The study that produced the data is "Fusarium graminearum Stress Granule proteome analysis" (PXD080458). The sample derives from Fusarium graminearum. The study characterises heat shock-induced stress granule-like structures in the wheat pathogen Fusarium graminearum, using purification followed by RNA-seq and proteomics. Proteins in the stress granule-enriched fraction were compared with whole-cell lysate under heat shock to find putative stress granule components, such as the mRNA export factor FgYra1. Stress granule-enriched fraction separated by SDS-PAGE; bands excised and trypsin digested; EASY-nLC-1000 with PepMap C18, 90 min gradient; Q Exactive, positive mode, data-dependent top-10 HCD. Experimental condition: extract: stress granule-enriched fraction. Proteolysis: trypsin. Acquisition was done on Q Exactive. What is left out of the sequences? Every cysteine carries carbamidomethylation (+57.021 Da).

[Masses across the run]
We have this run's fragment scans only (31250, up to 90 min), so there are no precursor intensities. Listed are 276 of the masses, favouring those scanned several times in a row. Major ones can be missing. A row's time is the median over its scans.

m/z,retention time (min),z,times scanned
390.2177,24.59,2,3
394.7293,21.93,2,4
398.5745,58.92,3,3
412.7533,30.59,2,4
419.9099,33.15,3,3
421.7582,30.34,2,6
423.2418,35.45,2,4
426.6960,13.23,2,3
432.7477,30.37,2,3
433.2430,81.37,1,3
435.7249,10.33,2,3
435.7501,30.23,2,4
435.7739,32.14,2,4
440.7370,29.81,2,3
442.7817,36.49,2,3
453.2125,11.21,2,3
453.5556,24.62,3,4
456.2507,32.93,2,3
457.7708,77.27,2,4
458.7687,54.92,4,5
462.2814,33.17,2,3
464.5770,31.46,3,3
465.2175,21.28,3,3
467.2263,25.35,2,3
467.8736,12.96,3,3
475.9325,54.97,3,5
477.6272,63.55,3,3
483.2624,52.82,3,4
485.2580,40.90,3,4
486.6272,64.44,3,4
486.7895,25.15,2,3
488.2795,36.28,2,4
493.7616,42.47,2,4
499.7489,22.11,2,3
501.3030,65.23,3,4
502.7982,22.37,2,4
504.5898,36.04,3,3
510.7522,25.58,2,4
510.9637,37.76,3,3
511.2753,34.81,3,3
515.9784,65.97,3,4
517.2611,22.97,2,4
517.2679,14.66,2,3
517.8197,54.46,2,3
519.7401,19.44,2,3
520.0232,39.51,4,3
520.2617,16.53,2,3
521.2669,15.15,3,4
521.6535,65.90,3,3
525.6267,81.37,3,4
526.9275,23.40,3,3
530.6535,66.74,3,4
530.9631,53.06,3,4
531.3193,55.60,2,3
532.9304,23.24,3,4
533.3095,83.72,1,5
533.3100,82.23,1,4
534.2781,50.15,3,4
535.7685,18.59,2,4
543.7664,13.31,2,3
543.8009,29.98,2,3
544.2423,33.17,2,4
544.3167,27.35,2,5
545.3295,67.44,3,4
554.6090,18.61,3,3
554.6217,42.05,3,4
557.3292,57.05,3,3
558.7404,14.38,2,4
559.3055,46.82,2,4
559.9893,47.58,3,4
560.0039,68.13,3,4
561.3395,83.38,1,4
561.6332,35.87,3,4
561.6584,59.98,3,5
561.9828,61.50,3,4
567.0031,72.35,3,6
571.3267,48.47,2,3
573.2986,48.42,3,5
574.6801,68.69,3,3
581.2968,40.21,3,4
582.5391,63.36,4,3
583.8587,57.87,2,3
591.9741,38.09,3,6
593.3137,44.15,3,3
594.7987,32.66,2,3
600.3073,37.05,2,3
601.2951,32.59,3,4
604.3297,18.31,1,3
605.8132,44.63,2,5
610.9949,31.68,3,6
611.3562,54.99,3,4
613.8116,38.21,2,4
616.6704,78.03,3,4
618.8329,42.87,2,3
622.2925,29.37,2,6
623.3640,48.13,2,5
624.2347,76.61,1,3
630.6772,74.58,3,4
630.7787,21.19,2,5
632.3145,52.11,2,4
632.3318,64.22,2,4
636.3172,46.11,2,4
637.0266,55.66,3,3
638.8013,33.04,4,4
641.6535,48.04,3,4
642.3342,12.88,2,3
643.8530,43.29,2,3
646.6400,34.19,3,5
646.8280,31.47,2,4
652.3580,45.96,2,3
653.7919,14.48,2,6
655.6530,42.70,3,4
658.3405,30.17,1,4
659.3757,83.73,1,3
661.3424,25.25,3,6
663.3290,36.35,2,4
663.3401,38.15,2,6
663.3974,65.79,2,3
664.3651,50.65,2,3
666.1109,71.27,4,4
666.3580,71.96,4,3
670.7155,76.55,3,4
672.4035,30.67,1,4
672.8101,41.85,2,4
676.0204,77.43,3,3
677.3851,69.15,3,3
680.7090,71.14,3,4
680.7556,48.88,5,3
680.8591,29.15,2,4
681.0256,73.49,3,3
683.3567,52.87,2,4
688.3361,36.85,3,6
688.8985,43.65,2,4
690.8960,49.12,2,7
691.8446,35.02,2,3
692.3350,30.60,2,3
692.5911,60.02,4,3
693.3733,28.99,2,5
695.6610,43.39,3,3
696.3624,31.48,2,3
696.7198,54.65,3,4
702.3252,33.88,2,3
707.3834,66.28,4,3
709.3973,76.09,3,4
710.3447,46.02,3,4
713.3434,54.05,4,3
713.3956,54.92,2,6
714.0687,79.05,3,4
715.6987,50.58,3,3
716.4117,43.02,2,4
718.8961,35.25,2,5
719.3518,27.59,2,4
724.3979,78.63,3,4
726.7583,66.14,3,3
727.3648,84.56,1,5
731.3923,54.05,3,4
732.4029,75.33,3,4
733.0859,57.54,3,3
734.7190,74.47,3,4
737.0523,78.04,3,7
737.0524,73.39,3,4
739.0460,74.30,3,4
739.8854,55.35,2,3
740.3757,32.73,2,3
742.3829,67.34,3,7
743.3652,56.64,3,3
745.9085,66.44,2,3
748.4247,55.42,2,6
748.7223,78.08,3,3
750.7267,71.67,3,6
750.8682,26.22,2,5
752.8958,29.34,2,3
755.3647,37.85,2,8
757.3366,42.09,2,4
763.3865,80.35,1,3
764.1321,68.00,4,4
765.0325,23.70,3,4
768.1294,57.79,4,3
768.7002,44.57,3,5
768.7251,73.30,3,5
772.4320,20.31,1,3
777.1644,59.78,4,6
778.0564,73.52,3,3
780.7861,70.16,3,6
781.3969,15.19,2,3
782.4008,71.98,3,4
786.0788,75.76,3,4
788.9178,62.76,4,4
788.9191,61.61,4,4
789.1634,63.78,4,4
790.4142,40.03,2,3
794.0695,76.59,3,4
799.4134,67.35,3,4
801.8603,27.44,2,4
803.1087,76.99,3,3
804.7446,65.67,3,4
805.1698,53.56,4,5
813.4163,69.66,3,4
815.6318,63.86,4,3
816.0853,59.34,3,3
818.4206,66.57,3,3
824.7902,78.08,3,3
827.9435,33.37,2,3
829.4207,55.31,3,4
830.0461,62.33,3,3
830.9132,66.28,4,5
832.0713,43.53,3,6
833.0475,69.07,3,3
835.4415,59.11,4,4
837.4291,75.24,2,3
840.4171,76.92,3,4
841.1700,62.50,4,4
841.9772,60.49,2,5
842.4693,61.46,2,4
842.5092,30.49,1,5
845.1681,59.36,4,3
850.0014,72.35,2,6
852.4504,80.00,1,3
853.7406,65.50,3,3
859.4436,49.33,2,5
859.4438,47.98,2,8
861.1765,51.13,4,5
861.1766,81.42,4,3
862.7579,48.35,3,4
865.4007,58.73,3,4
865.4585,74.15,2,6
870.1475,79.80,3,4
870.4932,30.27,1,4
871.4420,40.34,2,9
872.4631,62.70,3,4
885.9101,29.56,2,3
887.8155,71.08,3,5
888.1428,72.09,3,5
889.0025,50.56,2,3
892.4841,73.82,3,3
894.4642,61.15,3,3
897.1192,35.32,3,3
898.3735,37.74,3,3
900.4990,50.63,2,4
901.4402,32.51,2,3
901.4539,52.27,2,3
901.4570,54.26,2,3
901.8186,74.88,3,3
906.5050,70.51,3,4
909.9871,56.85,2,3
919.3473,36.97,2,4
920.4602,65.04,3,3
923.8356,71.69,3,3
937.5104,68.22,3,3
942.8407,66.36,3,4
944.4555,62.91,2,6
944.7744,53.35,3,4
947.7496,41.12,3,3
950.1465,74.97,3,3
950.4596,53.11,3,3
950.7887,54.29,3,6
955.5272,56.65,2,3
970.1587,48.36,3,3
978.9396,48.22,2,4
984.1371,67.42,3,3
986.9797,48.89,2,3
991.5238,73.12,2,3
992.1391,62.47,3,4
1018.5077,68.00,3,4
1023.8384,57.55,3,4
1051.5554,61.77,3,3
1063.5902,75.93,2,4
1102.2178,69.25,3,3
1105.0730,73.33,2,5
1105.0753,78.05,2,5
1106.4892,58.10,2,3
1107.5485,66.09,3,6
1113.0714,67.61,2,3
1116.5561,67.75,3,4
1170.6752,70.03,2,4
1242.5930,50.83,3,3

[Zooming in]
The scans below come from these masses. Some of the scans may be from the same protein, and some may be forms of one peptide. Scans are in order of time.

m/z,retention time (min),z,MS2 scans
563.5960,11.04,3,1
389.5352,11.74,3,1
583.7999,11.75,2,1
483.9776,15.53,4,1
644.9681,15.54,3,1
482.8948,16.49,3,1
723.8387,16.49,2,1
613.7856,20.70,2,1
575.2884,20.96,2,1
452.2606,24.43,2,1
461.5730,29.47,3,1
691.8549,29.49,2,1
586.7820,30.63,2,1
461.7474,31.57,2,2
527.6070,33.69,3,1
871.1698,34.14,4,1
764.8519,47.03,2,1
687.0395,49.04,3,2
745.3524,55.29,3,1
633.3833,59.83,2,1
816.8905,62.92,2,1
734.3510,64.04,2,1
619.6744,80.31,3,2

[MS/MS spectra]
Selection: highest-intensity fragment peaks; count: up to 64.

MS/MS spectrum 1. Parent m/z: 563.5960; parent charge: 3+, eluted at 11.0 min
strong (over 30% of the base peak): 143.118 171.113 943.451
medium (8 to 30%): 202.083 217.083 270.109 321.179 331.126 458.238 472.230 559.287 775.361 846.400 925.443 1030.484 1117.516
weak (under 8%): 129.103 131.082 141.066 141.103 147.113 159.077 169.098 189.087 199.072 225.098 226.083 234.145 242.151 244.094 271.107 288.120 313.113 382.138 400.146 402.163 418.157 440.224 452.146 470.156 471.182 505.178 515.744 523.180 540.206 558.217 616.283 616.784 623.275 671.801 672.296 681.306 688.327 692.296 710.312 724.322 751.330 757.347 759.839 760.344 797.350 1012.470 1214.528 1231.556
Putative peptide: AVASENSSPASETHSSK
Assignment confidence: 99%
Other candidates: none
From: CCHC-type domain-containing protein (FUG_LOCUS507914, A0A4E9EIF3, Gibberella zeae)
Matched peaks:
143.118: a2
943.451: y9
171.113: b2
775.361: y7
1030.484: y10
472.230: y9 2+
846.400: y8
559.287: y5
1117.516: y11
458.238: y4
217.083: internal SE
925.443: y9-H2O
321.179: y3
331.126: internal SEN
270.109: internal ASE-H2O
202.083: internal NS
159.077: internal AS
199.072: internal SE-H2O
242.151: b3
313.113: internal SEN-H2O
189.087: internal SE-CO
244.094: internal EN
226.083: internal EN-H2O
1231.556: b13
760.344: y15 2+ isotope
688.327: y6
129.103: y1-H2O
751.330: y15-NH3 2+
515.744: y10 2+
724.322: y14 2+
234.145: y2
440.224: y4-H2O
141.066: internal AS-H2O
616.784: y12 2+ isotope
288.120: internal ASE
759.839: y15 2+
402.163: internal ASEN
147.113: y1
1012.470: y10-H2O
131.082: internal AS-CO
616.283: y12 2+
757.347: y7-H2O
225.098: internal HS
672.296: y13-NH3 2+
671.801: y13-H2O 2+
418.157: internal SENS
141.103: internal PA-CO
169.098: internal PA
1214.528: b13-NH3

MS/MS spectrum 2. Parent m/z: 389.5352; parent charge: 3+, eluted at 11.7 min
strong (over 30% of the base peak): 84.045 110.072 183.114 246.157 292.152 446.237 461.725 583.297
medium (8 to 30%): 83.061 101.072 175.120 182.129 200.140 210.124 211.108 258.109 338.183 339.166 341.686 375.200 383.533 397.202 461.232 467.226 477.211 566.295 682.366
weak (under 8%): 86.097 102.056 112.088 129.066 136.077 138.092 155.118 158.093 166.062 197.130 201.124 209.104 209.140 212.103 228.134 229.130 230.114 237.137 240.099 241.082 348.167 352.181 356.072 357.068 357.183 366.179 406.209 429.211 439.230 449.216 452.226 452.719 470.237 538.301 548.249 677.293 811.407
Putative peptide: QVQEVHAEAR
Assignment confidence: 99%
Other candidates: none
From: Uncharacterized protein (MDCFG202_LOCUS142915, A0A2H3FLR0, Gibberella zeae)
Matched peaks:
110.072: immonium H
446.237: y4
292.152: y5 2+
246.157: y2
461.725: y8-NH3 2+
583.297: y5
84.045: immonium E-H2O
101.072: a1
467.226: b4-H2O
383.533: parent-H2O 3+
375.200: y3
175.120: y1
341.686: y6 2+
210.124: b2-H2O
200.140: a2
566.295: b5-H2O
682.366: y6
338.183: b3-H2O
397.202: y7-H2O 2+
211.108: b2-NH3
258.109: internal QE
339.166: b3-NH3
102.056: immonium E
240.099: internal QE-H2O
229.130: y2-NH3
237.137: internal VH
352.181: b6-H2O 2+
209.104: internal HA
811.407: y7
158.093: y1-NH3
228.134: b2
406.209: y7 2+
209.140: internal VH-CO
348.167: internal EVH-H2O
230.114: internal QE-CO
452.226: b8-H2O 2+
112.088: immonium R-NH3
470.237: y8 2+
366.179: internal EVH
429.211: y4-NH3

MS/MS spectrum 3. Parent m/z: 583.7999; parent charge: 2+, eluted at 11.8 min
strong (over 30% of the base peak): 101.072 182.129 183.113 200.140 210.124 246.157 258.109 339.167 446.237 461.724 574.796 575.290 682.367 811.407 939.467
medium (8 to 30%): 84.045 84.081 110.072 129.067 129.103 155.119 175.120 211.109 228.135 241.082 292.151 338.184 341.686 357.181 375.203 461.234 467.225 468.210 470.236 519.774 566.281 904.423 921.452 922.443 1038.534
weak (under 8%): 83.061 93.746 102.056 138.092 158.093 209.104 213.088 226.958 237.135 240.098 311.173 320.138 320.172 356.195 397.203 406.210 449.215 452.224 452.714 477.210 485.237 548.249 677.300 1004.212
Same neutral mass as scan 2, at another charge and at about the same time. The peaks in common include that scan's y3, y4, y5 2+, y6, y6 2+, y7, y7 2+ and y8 2+.
Putative peptide: QVQEVHAEAR
Assignment confidence: 99%
Other candidates: none
From: Uncharacterized protein (MDCFG202_LOCUS142915, A0A2H3FLR0, Gibberella zeae)
Matched peaks:
939.467: y8
200.140: a2
574.796: parent-H2O 2+
446.237: y4
246.157: y2
811.407: y7
682.367: y6
575.290: parent-NH3 2+
101.072: a1
339.167: b3-NH3
461.724: y8-NH3 2+
210.124: b2-H2O
258.109: internal QE
228.135: b2
175.120: y1
292.151: y5 2+
84.045: immonium E-H2O
461.234: b8 2+
110.072: immonium H
922.443: y8-NH3
468.210: b4-NH3
211.109: b2-NH3
338.184: b3-H2O
375.203: y3
467.225: b4-H2O
921.452: b8
904.423: b8-NH3
341.686: y6 2+
519.774: y9 2+
357.181: internal VQE
470.236: y8 2+
1038.534: y9
485.237: b4
452.224: b8-H2O 2+
158.093: y1-NH3
397.203: y7-H2O 2+
209.104: internal HA
356.195: b3
452.714: b8-NH3 2+
240.098: internal QE-H2O
406.210: y7 2+
102.056: immonium E
237.135: internal VH

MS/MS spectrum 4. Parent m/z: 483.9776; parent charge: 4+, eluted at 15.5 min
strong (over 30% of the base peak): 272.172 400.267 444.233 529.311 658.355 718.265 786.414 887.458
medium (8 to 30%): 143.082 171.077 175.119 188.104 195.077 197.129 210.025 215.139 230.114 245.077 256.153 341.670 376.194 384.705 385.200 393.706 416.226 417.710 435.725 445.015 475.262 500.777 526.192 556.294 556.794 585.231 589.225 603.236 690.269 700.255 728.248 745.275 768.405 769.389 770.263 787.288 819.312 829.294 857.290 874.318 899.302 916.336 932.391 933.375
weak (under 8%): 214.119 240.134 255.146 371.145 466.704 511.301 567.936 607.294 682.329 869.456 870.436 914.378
Putative peptide: NTDRDSDEITQEEKPR
Assignment confidence: 99%
Other candidates: none
From: Uncharacterized protein (MDCFG202_LOCUS142915, A0A2H3FLR0, Gibberella zeae)
Matched peaks:
658.355: y5
444.233: y7 2+
887.458: y7
529.311: y4
272.172: y2
786.414: y6
400.267: y3
500.777: y8 2+
175.119: y1
385.200: y6-NH3 2+
769.389: y6-NH3
384.705: y6-H2O 2+
230.114: internal TQ
916.336: b8-NH3
215.139: internal IT
556.794: y9-H2O 2+ isotope
245.077: internal DE
197.129: internal IT-H2O
787.288: b7-NH3
188.104: a2
556.294: y9-H2O 2+
585.231: b5-NH3
393.706: y6 2+
435.725: y7-NH3 2+
768.405: y6-H2O
256.153: y4-H2O 2+
255.146: y2-NH3
511.301: y4-H2O
870.436: y7-NH3
869.456: y7-H2O

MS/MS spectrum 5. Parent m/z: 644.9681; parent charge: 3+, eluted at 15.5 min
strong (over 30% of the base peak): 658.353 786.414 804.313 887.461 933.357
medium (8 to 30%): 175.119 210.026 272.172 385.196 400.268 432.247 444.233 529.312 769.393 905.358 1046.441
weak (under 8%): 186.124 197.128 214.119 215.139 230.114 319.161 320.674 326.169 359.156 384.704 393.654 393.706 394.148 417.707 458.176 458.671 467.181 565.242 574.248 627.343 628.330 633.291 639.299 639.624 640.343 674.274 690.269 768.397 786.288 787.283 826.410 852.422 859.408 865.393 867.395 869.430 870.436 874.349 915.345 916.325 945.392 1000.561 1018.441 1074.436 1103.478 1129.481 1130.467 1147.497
Same neutral mass as scan 4, at another charge and at about the same time. Shared peaks include scan 4's y2, y3, y4, y5, y6, y6 2+, y7 and y7 2+.
Putative peptide: NTDRDSDEITQEEKPR
Assignment confidence: 99%
Other candidates: none
From: Uncharacterized protein (MDCFG202_LOCUS142915, A0A2H3FLR0, Gibberella zeae)
Matched peaks:
933.357: b8
887.461: y7
658.353: y5
786.414: y6
804.313: b7
1046.441: b9
529.312: y4
272.172: y2
400.268: y3
769.393: y6-NH3
444.233: y7 2+
385.196: y6-NH3 2+
905.358: a8
175.119: y1
1018.441: a9
467.181: b8 2+
230.114: internal TQ
574.248: b10 2+
870.436: y7-NH3
916.325: b8-NH3
1129.481: b10-H2O
1147.497: b10
640.343: y5-H2O
768.397: y6-H2O
639.299: parent-NH3 3+
384.704: y6-H2O 2+
394.148: b7-NH3 2+
787.283: b7-NH3
458.671: b8-NH3 2+
1130.467: b10-NH3
458.176: b8-H2O 2+
197.128: internal IT-H2O
215.139: internal IT
565.242: b10-H2O 2+
320.674: y5-H2O 2+
393.706: y6 2+
915.345: b8-H2O
393.654: b7-H2O 2+
359.156: internal TQE
859.408: y14 2+

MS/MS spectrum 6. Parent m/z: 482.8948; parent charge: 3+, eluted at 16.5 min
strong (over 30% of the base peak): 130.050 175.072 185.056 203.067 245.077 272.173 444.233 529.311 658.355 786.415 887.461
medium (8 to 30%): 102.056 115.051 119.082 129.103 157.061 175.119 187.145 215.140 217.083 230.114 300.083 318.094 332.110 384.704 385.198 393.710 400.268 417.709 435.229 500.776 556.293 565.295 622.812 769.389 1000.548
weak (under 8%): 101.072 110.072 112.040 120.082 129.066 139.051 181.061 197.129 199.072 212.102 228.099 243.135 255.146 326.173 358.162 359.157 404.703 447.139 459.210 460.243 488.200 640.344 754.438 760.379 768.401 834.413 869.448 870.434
Against scan 4, the neutral mass is about 486.22 Da lighter. Recurring here: that scan's y3, y4, y5, y6, y6 2+, y7, y7 2+ and y8 2+.
Putative peptide: DSDEITQEEKPR
Assignment confidence: 99%
Other candidates: none
From: Uncharacterized protein (MDCFG202_LOCUS142915, A0A2H3FLR0, Gibberella zeae)
Matched peaks:
175.072: a2
887.461: y7
658.355: y5
444.233: y7 2+
272.173: y2
245.077: internal DE
203.067: b2
786.415: y6
529.311: y4
185.056: b2-H2O
400.268: y3
215.140: internal IT
217.083: internal DE-CO
500.776: y8 2+
385.198: y6-NH3 2+
230.114: internal TQ
300.083: b3-H2O
102.056: immonium E
556.293: y9-H2O 2+
175.119: y1
565.295: y9 2+
622.812: y10 2+
384.704: y6-H2O 2+
393.710: y6 2+
769.389: y6-NH3
1000.548: y8
435.229: y7-H2O 2+
187.145: internal IT-CO
318.094: b3
332.110: internal SDE
197.129: internal IT-H2O
640.344: y5-H2O
358.162: internal DEI
869.448: y7-H2O
359.157: internal TQE
768.401: y6-H2O
255.146: y2-NH3
870.434: y7-NH3
447.139: b4
459.210: internal DEIT
243.135: internal EI
101.072: immonium Q
212.102: internal TQ-H2O
488.200: internal TQEE

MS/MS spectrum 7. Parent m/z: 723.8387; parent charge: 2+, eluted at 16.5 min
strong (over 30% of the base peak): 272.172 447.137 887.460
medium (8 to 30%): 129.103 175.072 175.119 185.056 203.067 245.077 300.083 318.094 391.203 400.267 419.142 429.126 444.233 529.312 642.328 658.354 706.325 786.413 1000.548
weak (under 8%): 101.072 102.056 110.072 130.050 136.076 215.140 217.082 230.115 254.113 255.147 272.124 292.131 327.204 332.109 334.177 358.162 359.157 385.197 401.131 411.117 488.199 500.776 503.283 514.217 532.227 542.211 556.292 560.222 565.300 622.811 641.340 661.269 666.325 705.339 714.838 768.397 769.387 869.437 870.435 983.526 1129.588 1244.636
Same neutral mass as scan 6, in a different charge state and at about the same time. Shared peaks include that scan's y5, y6, y7, y7 2+, y8, y8 2+, y9 2+ and y10 2+.
Putative peptide: DSDEITQEEKPR
Assignment confidence: 99%
Other candidates: none
From: Uncharacterized protein (MDCFG202_LOCUS142915, A0A2H3FLR0, Gibberella zeae)
Matched peaks:
887.460: y7
447.137: b4
272.172: y2
786.413: y6
245.077: internal DE
658.354: y5
1000.548: y8
300.083: b3-H2O
318.094: b3
400.267: y3
529.312: y4
185.056: b2-H2O
203.067: b2
419.142: a4
175.072: a2
444.233: y7 2+
429.126: b4-H2O
175.119: y1
1129.588: y9
622.811: y10 2+
870.435: y7-NH3
565.300: y9 2+
500.776: y8 2+
332.109: internal SDE
714.838: parent-H2O 2+
769.387: y6-NH3
215.140: internal IT
666.325: y11 2+
560.222: b5
556.292: y9-H2O 2+
532.227: a5
230.115: internal TQ
358.162: internal DEI
661.269: b6
217.082: internal DE-CO
488.199: internal TQEE
983.526: y8-NH3
101.072: immonium Q
359.157: internal TQE
542.211: b5-H2O
385.197: y6-NH3 2+
255.147: y2-NH3
768.397: y6-H2O
102.056: immonium E

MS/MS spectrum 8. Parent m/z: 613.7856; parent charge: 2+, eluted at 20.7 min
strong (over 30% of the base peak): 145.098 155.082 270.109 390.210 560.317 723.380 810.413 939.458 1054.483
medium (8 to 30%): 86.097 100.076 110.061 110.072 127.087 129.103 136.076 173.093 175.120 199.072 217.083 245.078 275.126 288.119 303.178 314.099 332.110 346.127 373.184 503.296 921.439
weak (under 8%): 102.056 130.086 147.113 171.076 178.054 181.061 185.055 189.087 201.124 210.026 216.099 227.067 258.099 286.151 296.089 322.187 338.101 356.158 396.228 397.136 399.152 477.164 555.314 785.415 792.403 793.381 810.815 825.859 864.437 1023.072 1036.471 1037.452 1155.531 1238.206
Putative peptide: ATDESYGISQR
Assignment confidence: 99%
Other candidates: none
From: Uncharacterized protein (MDCFG202_LOCUS142915, A0A2H3FLR0, Gibberella zeae)
Matched peaks:
810.413: y7
560.317: y5
723.380: y6
1054.483: y9
390.210: y3
145.098: a2
270.109: b3-H2O
939.458: y8
155.082: b2-H2O
245.078: internal DE
217.083: internal TD
173.093: b2
175.120: y1
332.110: internal DES
503.296: y4
288.119: b3
199.072: internal TD-H2O
373.184: y3-NH3
86.097: immonium L/I
346.127: internal TDE
314.099: internal DES-H2O
136.076: immonium Y
921.439: y8-H2O
303.178: y2
189.087: internal TD-CO
399.152: b4-H2O
216.099: internal SQ
793.381: y7-NH3
1037.452: y9-NH3
1036.471: y9-H2O
227.067: internal DE-H2O
1155.531: y10
286.151: y2-NH3
792.403: y7-H2O
102.056: immonium E
201.124: internal IS

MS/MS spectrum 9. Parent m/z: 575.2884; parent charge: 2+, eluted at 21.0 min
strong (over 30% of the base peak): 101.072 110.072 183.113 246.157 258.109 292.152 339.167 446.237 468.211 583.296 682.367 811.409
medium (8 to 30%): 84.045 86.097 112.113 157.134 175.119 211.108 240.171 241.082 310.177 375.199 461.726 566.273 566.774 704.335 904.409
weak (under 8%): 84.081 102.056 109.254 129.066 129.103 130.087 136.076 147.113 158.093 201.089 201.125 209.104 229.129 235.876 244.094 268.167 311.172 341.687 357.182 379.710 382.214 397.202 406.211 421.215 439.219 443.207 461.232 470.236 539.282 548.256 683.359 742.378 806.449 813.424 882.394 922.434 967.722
Against scan 2, this peptide measures about 17.02 Da lighter. Shared peaks include that scan's y4, y5, y5 2+, y6, y6 2+, y7, y7 2+ and y8 2+. Shifted by that mass: that scan's b2 to 211.108.
Putative peptide: (-17.03)-QVQEVHAEAR
Assignment confidence: 99%
Other candidates: none
From: Uncharacterized protein (MDCFG202_LOCUS142915, A0A2H3FLR0, Gibberella zeae)
Matched peaks:
583.296: y5
339.167: b3
446.237: y4
246.157: y2
101.072: immonium Q
811.409: y7
468.211: b4
292.152: y5 2+
258.109: internal QE
110.072: immonium H
682.367: y6
183.113: a2
175.119: y1
84.045: a1
375.199: y3
461.726: y8-NH3 2+
211.108: b2
704.335: b6
566.774: parent-NH3 2+
341.687: y6 2+
461.232: y8-H2O 2+
209.104: internal HA
922.434: y8-NH3
158.093: y1-NH3
102.056: immonium E
311.172: a3
406.211: y7 2+
229.129: y2-NH3
397.202: y7-H2O 2+
470.236: y8 2+
201.089: internal AE

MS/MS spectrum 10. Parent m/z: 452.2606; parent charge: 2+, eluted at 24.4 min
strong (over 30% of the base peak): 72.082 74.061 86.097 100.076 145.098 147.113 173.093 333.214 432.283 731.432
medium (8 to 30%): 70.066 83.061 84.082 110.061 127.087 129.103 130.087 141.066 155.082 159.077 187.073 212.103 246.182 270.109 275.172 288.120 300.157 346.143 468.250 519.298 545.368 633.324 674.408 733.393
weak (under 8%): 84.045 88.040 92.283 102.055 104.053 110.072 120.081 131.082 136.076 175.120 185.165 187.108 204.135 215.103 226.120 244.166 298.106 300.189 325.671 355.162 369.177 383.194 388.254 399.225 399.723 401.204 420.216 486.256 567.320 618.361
Putative peptide: ATGEIVSVK
Assignment confidence: 99%
Other candidates: none
From: 60S ribosomal protein L20 (FUG_LOCUS289746, A0A2H3FUM8, Gibberella zeae)
Matched peaks:
145.098: a2
173.093: b2
86.097: immonium L/I
731.432: y7
72.082: immonium V
74.061: immonium T
333.214: y3
147.113: y1
432.283: y4
545.368: y5
129.103: y1-H2O
300.157: internal GEI
155.082: b2-H2O
187.073: internal GE
159.077: internal TG
212.103: b3-H2O
84.082: immonium K-NH3
246.182: y2
130.087: y1-NH3
288.120: internal TGE
674.408: y6
270.109: internal TGE-H2O
141.066: internal TG-H2O
187.108: internal VS
84.045: immonium E-H2O
102.055: immonium E
399.225: internal GEIV
401.204: internal TGEI
131.082: internal TG-CO

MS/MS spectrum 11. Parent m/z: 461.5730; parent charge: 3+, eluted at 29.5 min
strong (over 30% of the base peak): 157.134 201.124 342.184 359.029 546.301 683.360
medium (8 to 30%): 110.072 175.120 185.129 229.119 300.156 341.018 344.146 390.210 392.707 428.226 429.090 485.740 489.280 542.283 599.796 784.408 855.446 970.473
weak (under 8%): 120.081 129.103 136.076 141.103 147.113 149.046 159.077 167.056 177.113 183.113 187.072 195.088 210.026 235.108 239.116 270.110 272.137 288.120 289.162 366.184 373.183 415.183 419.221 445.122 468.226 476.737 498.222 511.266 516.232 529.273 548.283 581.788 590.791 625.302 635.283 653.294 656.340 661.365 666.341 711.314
Putative peptide: ALDLDATHGVTNR
Assignment confidence: 99%
Other candidates: none
From: Uncharacterized protein (MDCFG202_LOCUS142915, A0A2H3FLR0, Gibberella zeae)
Matched peaks:
157.134: a2
546.301: y5
201.124: internal VT
683.360: y6
342.184: y6 2+
110.072: immonium H
599.796: y11 2+
229.119: internal LD
185.129: b2
344.146: internal DLD
784.408: y7
485.740: y9 2+
970.473: y9
855.446: y8
542.283: y10 2+
175.120: y1
390.210: y3
300.156: b3
392.707: y7 2+
428.226: y8 2+
489.280: y4
590.791: y11-H2O 2+
239.116: internal TH
415.183: internal DLDA
183.113: internal VT-H2O
195.088: internal HG
187.072: internal DA
373.183: y3-NH3
419.221: y8-H2O 2+
159.077: internal DA-CO
529.273: y5-NH3
270.110: internal DAT-H2O
476.737: y9-H2O 2+
656.340: y12 2+
272.137: y2-NH3
288.120: internal DAT
289.162: y2

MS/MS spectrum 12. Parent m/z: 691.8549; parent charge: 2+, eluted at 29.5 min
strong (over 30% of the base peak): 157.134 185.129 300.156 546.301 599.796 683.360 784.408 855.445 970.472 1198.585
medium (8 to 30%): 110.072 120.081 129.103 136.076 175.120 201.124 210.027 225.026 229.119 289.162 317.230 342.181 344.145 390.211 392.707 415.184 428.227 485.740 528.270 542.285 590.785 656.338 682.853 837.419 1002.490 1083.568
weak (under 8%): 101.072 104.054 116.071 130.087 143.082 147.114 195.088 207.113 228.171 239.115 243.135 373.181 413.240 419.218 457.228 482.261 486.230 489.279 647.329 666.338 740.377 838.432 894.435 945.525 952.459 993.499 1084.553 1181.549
Same neutral mass as scan 11, at another charge and at about the same time. Recurring here: scan 11's y7 2+, y8, y8 2+, y9, y9 2+, y10 2+, y11 2+ and y12 2+.
Putative peptide: ALDLDATHGVTNR
Assignment confidence: 99%
Other candidates: none
From: Uncharacterized protein (MDCFG202_LOCUS142915, A0A2H3FLR0, Gibberella zeae)
Matched peaks:
300.156: b3
683.360: y6
546.301: y5
970.472: y9
157.134: a2
784.408: y7
855.445: y8
185.129: b2
1198.585: y11
599.796: y11 2+
229.119: internal LD
390.211: y3
175.120: y1
110.072: immonium H
542.285: y10 2+
428.227: y8 2+
201.124: internal VT
342.181: y6 2+
344.145: internal DLD
528.270: b5
392.707: y7 2+
682.853: parent-H2O 2+
656.338: y12 2+
485.740: y9 2+
837.419: b8
590.785: y11-H2O 2+
289.162: y2
415.184: internal DLDA
894.435: b9
1181.549: y11-NH3
952.459: y9-H2O
195.088: internal HG
373.181: y3-NH3
993.499: b10
457.228: internal LDLD
489.279: y4
647.329: y12-H2O 2+
666.338: y6-NH3
239.115: internal TH
413.240: b4
419.218: y8-H2O 2+

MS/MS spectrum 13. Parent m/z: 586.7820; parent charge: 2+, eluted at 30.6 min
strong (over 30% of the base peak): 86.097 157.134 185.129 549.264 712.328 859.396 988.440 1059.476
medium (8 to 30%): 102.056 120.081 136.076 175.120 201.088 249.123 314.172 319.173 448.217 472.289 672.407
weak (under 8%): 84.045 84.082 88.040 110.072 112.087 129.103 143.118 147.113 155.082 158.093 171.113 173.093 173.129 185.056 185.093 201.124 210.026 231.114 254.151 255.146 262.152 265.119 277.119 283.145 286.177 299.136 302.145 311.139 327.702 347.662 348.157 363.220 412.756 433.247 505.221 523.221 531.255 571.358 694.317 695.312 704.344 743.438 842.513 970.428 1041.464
Putative peptide: IAEFYTEGSR
Assignment confidence: 99%
Other candidates: none
From: Uncharacterized protein (MDCFG202_LOCUS142915, A0A2H3FLR0, Gibberella zeae)
Matched peaks:
86.097: immonium L/I
185.129: b2
712.328: y6
859.396: y7
157.134: a2
988.440: y8
549.264: y5
1059.476: y9
319.173: y3
314.172: b3
136.076: immonium Y
448.217: y4
120.081: immonium F
201.088: internal AE
175.120: y1
249.123: internal EF-CO
102.056: immonium E
970.428: y8-H2O
348.157: y6-NH3 2+
277.119: internal EF
173.093: internal AE-CO
84.045: immonium E-H2O
283.145: internal FY-CO
311.139: internal FY
302.145: y3-NH3
694.317: y6-H2O
158.093: y1-NH3
286.177: a3
262.152: y2
347.662: y6-H2O 2+
531.255: y5-H2O
265.119: internal YT
1041.464: y9-H2O
112.087: immonium R-NH3

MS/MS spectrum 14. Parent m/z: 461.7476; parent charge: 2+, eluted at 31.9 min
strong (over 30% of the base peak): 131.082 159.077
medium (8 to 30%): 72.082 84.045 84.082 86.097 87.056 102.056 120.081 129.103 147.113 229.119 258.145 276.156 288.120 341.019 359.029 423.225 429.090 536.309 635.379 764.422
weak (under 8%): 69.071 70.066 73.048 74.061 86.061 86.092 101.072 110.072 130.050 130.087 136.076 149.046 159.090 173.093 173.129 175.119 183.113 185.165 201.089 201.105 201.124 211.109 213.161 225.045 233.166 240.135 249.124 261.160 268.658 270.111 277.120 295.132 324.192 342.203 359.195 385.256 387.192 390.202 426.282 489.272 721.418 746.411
Putative peptide: SAEVIFEK
Assignment confidence: 99%
Other candidates: none
From: Uncharacterized protein (MDCFG202_LOCUS142915, A0A2H3FLR0, Gibberella zeae)
Matched peaks:
131.082: a2
159.077: b2
423.225: y3
86.097: immonium L/I
536.309: y4
147.113: y1
635.379: y5
102.056: immonium E
276.156: y2
288.120: b3
258.145: y2-H2O
129.103: y1-H2O
229.119: internal EV
764.422: y6
120.081: immonium F
84.082: immonium K-NH3
84.045: immonium E-H2O
72.082: immonium V
342.203: internal EVI
201.089: internal AE
130.087: y1-NH3
173.093: internal AE-CO
277.120: internal FE
233.166: internal IF-CO
201.124: internal EV-CO
213.161: internal VI
261.160: internal IF
324.192: internal EVI-H2O
249.124: internal FE-CO
746.411: y6-H2O
185.165: internal VI-CO
387.192: b4
390.202: internal IFE
489.272: internal EVIF
268.658: y4 2+
359.195: a4
270.111: b3-H2O
211.109: internal EV-H2O

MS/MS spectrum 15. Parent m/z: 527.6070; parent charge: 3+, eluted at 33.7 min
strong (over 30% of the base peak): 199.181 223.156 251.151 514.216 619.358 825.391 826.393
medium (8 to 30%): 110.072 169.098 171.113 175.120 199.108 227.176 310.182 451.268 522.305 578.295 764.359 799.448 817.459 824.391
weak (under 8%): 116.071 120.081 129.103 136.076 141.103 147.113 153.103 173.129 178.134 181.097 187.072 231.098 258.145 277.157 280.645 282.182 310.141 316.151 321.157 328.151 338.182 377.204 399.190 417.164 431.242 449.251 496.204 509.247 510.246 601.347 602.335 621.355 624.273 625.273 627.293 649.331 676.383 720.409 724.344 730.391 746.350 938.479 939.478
Putative peptide: HLPTEADPTPALYR
Assignment confidence: 99%
Other candidates: none
From: 60S ribosomal protein L20 (FUG_LOCUS289746, A0A2H3FUM8, Gibberella zeae)
Matched peaks:
619.358: y5
251.151: b2
514.216: internal PTEAD
223.156: a2
764.359: b7
799.448: y7-H2O
817.459: y7
310.182: y5 2+
171.113: internal PT-CO
522.305: y4
110.072: immonium H
578.295: b5
199.108: internal PT
175.120: y1
169.098: internal PA
451.268: y3
649.331: b6
136.076: immonium Y
602.335: y5-NH3
720.409: y6
328.151: internal PTE
181.097: internal PT-H2O
282.182: internal PAL
399.190: internal PTEA
310.141: internal PTE-H2O
431.242: b4-H2O
321.157: y2-NH3
338.182: y2
141.103: internal PA-CO
187.072: internal AD
449.251: b4
746.350: b7-H2O
231.098: internal TE
417.164: internal TEAD
280.645: b5-H2O 2+
277.157: internal LY

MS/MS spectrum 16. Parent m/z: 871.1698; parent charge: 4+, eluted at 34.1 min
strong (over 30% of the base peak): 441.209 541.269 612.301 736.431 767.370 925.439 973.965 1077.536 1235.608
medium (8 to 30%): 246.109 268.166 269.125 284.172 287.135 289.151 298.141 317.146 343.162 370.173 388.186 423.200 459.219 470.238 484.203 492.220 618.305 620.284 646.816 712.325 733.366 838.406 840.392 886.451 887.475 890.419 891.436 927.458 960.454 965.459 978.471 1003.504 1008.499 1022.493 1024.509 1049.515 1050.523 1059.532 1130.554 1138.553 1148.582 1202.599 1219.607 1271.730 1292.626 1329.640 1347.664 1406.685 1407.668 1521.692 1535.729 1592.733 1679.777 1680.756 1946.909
Putative peptide: TSGAAAPEAGHGALGTSVPAVSADNGPNVSAPEAGEKH
Assignment confidence: 99%
Other candidates: none
From: Uncharacterized protein (MDCFG202_LOCUS142915, A0A2H3FLR0, Gibberella zeae)
Matched peaks:
767.370: y7
925.439: y9
973.965: y20 2+
541.269: y5
441.209: b6-H2O
612.301: internal PEAGEK
1235.608: y12
838.406: y8
1292.626: y13
1679.777: y17
370.173: b5-H2O
246.109: b3
1406.685: y14
317.146: b4
1024.509: y10
268.166: internal VPA
965.459: y20-NH3 2+
1521.692: y15
388.186: b5
618.305: y12 2+
289.151: a4
459.219: b6
470.238: y4
1946.909: y20
840.392: y17 2+
298.141: internal APE
484.203: internal PEAGE
1008.499: y32 3+
284.172: y2
646.816: y13 2+
1592.733: y16
492.220: internal PEAGH
1535.729: b18
287.135: internal SGAA
1138.553: y11
269.125: internal NGP
1202.599: y25 2+

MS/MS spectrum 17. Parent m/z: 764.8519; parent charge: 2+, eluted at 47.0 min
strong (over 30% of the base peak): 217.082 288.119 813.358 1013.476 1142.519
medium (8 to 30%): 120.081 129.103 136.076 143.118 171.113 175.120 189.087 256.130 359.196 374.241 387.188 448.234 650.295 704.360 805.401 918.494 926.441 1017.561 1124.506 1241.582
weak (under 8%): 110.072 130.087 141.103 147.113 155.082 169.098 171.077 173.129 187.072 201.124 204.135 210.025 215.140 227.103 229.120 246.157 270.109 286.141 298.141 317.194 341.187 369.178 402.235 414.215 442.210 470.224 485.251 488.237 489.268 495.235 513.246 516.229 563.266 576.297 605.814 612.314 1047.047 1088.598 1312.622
Putative peptide: TDAVESLYSDMAAR
Assignment confidence: 99%
Other candidates: none
From: 60S ribosomal protein L20 (FUG_LOCUS289746, A0A2H3FUM8, Gibberella zeae)
Matched peaks:
288.119: b3
1142.519: y10
813.358: y7
217.082: b2
1013.476: y9
650.295: y6
448.234: y4
926.441: y8
175.120: y1
387.188: b4
1241.582: y11
143.118: internal AV-CO
136.076: immonium Y
359.196: a4
1124.506: y10-H2O
189.087: a2
171.113: internal AV
563.266: y5
201.124: internal SL
1312.622: y12
229.120: internal VE
369.178: b4-H2O
270.109: b3-H2O
286.141: internal DAV
187.072: internal DA
173.129: internal SL-CO
317.194: y3
246.157: y2
516.229: b5
488.237: a5

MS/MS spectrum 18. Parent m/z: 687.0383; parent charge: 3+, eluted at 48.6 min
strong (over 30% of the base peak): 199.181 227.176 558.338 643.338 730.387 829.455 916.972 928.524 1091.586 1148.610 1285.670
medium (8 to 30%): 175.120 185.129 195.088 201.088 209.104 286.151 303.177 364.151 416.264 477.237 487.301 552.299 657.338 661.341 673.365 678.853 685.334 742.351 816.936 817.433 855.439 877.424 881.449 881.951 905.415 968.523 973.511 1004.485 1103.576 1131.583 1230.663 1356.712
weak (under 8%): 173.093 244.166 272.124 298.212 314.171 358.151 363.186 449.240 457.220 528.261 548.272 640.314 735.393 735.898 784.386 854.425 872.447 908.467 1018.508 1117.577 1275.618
Putative peptide: ILAEYLAHGYVVGDAAIQR
Assignment confidence: 99%
Other candidates: none
From: Uncharacterized protein (MDCFG202_LOCUS142915, A0A2H3FLR0, Gibberella zeae)
Matched peaks:
199.181: a2
730.387: y7
1148.610: y11
558.338: y5
829.455: y8
916.972: y17 2+
227.176: b2
643.338: y12 2+
1285.670: y12
928.524: y9
1091.586: y10
364.151: internal AEY
1356.712: y13
673.365: y6
973.511: y18 2+
175.120: y1
487.301: y4
477.237: internal LAEY
1131.583: b10
416.264: y3
201.088: internal AE
678.853: y13 2+
1230.663: b11
881.951: y16 2+ isotope
817.433: y15 2+ isotope
303.177: y2
968.523: b9
185.129: internal LA
881.449: y16 2+
195.088: internal HG
286.151: y2-NH3
816.936: y15 2+
209.104: internal AH
314.171: internal LAE
298.212: b3
272.124: internal VGD
358.151: internal HGY
173.093: internal AE-CO
735.898: y14 2+ isotope
735.393: y14 2+
872.447: y16-H2O 2+
457.220: internal HGYV

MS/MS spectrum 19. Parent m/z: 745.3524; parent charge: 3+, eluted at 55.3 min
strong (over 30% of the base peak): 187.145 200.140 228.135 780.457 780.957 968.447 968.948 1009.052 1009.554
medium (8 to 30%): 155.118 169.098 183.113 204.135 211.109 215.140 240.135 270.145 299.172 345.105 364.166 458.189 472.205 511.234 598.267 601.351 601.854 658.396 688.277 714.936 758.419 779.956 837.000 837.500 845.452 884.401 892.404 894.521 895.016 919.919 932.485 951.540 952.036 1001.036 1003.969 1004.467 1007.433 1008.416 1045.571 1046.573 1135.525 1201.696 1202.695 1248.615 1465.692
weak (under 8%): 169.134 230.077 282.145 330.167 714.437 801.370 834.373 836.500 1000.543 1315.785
Putative peptide: NIAPATSDSEIKDFFSFCGK
Assignment confidence: 99%
Other candidates: none
From: Uncharacterized protein (MDCFG202_LOCUS142915, A0A2H3FLR0, Gibberella zeae)
Matched peaks:
200.140: a2
228.135: b2
968.948: y17 2+ isotope
968.447: y17 2+
364.166: y3
299.172: b3
1004.467: y18 2+ isotope
1135.525: y9
1007.433: y8
598.267: y5
884.401: y15 2+
1003.969: y18 2+
892.404: y7
240.135: internal APA
472.205: internal PATSD
919.919: y16 2+
511.234: y4
1248.615: y10
204.135: y2
270.145: internal PAT
211.109: b2-NH3
330.167: internal SEI
282.145: b3-NH3

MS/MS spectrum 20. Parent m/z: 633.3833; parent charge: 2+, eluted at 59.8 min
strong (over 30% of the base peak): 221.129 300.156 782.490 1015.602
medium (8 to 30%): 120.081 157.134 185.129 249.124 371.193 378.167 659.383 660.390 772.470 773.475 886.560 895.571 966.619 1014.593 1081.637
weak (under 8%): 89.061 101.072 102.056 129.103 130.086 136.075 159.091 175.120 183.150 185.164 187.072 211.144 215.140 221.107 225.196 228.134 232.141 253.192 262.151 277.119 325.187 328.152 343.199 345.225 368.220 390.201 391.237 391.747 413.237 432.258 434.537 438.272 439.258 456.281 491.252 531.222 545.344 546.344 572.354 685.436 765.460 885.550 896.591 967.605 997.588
Putative peptide: ALDALPLNLIGR
Assignment confidence: 99%
Other candidates: none
From: Thioredoxin domain-containing protein (FUG_LOCUS356151, A0A2H3G1R9, Gibberella zeae)
Matched peaks:
782.490: y7
300.156: b3
371.193: b4
157.134: a2
185.129: b2
1081.637: y10
895.571: y8
966.619: y9
175.120: y1
438.272: internal LPLN
343.199: a4
187.072: internal DA
572.354: y5
345.225: y3
765.460: y7-NH3
325.187: internal PLN
685.436: y6
391.747: y7 2+
232.141: y2
183.150: internal LP-CO
211.144: internal LP
413.237: internal LDAL
228.134: internal LN

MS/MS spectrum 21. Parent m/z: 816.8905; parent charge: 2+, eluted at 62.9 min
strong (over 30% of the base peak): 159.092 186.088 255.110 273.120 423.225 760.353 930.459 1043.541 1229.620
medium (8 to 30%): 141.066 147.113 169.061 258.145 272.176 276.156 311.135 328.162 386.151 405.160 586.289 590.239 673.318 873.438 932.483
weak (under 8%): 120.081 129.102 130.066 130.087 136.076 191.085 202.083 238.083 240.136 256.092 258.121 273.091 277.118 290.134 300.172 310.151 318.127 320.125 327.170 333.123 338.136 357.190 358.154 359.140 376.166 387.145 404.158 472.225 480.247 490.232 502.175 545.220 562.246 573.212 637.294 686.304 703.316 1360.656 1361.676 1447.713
Putative peptide: ANSMWLGLSSYFEK
Assignment confidence: 99%
Other candidates: none
From: Uncharacterized protein (MDCFG202_LOCUS142915, A0A2H3FLR0, Gibberella zeae)
Matched peaks:
930.459: y8
273.120: b3
1043.541: y9
255.110: b3-H2O
760.353: b7
423.225: y3
1229.620: y10
186.088: b2
159.092: immonium W
673.318: y5
873.438: b8
586.289: y4
258.145: y2-H2O
590.239: b5
276.156: y2
169.061: b2-NH3
272.176: internal WL-CO
147.113: y1
386.151: b4-H2O
405.160: internal SMW
120.081: immonium F
318.127: internal MW
136.076: immonium Y
1360.656: y11
573.212: b5-NH3
320.125: internal SSY-H2O
129.102: y1-H2O
202.083: internal NS
703.316: b6
1447.713: y12
256.092: b3-NH3
277.118: internal FE
130.087: y1-NH3
686.304: b6-NH3
562.246: a5
290.134: internal MW-CO
338.136: internal SSY
376.166: a4
357.190: internal WLG
300.172: internal WL
333.123: internal NSM
404.158: b4

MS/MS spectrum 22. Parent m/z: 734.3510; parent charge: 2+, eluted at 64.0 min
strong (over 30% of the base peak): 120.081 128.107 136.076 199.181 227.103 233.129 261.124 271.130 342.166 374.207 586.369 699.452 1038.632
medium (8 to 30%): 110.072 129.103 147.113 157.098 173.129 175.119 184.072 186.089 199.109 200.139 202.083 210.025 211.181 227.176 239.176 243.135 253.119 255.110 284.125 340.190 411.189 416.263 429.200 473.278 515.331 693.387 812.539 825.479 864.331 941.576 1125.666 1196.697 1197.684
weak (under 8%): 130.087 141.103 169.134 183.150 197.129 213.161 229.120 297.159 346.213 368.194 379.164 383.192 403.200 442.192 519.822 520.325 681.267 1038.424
Putative peptide: unknown

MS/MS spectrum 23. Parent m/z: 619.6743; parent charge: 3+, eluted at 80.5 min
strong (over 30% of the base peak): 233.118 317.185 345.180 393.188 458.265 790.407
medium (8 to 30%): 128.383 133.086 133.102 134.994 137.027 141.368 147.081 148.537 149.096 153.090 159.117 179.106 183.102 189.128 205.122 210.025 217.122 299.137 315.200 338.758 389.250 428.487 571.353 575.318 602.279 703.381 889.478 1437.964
Putative peptide: no reliable match

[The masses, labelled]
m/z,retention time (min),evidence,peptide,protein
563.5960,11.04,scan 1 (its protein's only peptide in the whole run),AVASENSSPASETHSSK,CCHC-type domain-containing protein (A0A4E9EIF3) (rests on one peptide)
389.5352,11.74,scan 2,QVQEVHAEAR,Uncharacterized protein (A0A2H3FLR0)
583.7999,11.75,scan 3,QVQEVHAEAR,Uncharacterized protein (A0A2H3FLR0)
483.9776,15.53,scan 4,NTDRDSDEITQEEKPR,Uncharacterized protein (A0A2H3FLR0)
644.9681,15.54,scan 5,NTDRDSDEITQEEKPR,Uncharacterized protein (A0A2H3FLR0)
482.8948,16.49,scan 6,DSDEITQEEKPR,Uncharacterized protein (A0A2H3FLR0)
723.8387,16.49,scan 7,DSDEITQEEKPR,Uncharacterized protein (A0A2H3FLR0)
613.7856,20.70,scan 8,ATDESYGISQR,Uncharacterized protein (A0A2H3FLR0)
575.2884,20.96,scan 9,(-17.03)-QVQEVHAEAR,Uncharacterized protein (A0A2H3FLR0)
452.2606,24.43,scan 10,ATGEIVSVK,60S ribosomal protein L20 (A0A2H3FUM8)
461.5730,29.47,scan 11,ALDLDATHGVTNR,Uncharacterized protein (A0A2H3FLR0)
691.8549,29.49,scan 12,ALDLDATHGVTNR,Uncharacterized protein (A0A2H3FLR0)
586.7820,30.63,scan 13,IAEFYTEGSR,Uncharacterized protein (A0A2H3FLR0)
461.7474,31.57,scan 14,SAEVIFEK,Uncharacterized protein (A0A2H3FLR0)
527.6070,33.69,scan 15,HLPTEADPTPALYR,60S ribosomal protein L20 (A0A2H3FUM8)
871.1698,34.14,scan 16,TSGAAAPEAGHGALGTSVPAVSADNGPNVSAPEAGEKH,Uncharacterized protein (A0A2H3FLR0)
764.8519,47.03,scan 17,TDAVESLYSDMAAR,60S ribosomal protein L20 (A0A2H3FUM8)
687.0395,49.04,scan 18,ILAEYLAHGYVVGDAAIQR,Uncharacterized protein (A0A2H3FLR0)
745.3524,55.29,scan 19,NIAPATSDSEIKDFFSFCGK,Uncharacterized protein (A0A2H3FLR0)
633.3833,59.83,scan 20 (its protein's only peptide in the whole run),ALDALPLNLIGR,Thioredoxin domain-containing protein (A0A2H3G1R9) (rests on one peptide)
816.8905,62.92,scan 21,ANSMWLGLSSYFEK,Uncharacterized protein (A0A2H3FLR0)
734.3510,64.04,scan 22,unknown,-
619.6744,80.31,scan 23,unknown,-

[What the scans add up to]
- Scans 2, 3, 4, 5, 6, 7, 8, 9, 11, 12, 13, 14, 16, 18, 19 and 21: 11 peptides of Uncharacterized protein (MDCFG202_LOCUS142915, A0A2H3FLR0, Gibberella zeae). These scans cover residues 11-30, 44-51, 89-104, 107-138, 158-182, 192-211 and 240-277 of its 277 residues.
- Scans 10, 15 and 17: 3 peptides of 60S ribosomal protein L20 (FUG_LOCUS289746, A0A2H3FUM8, Gibberella zeae). These scans cover residues 15-28, 56-64 and 102-115 of its 176 residues.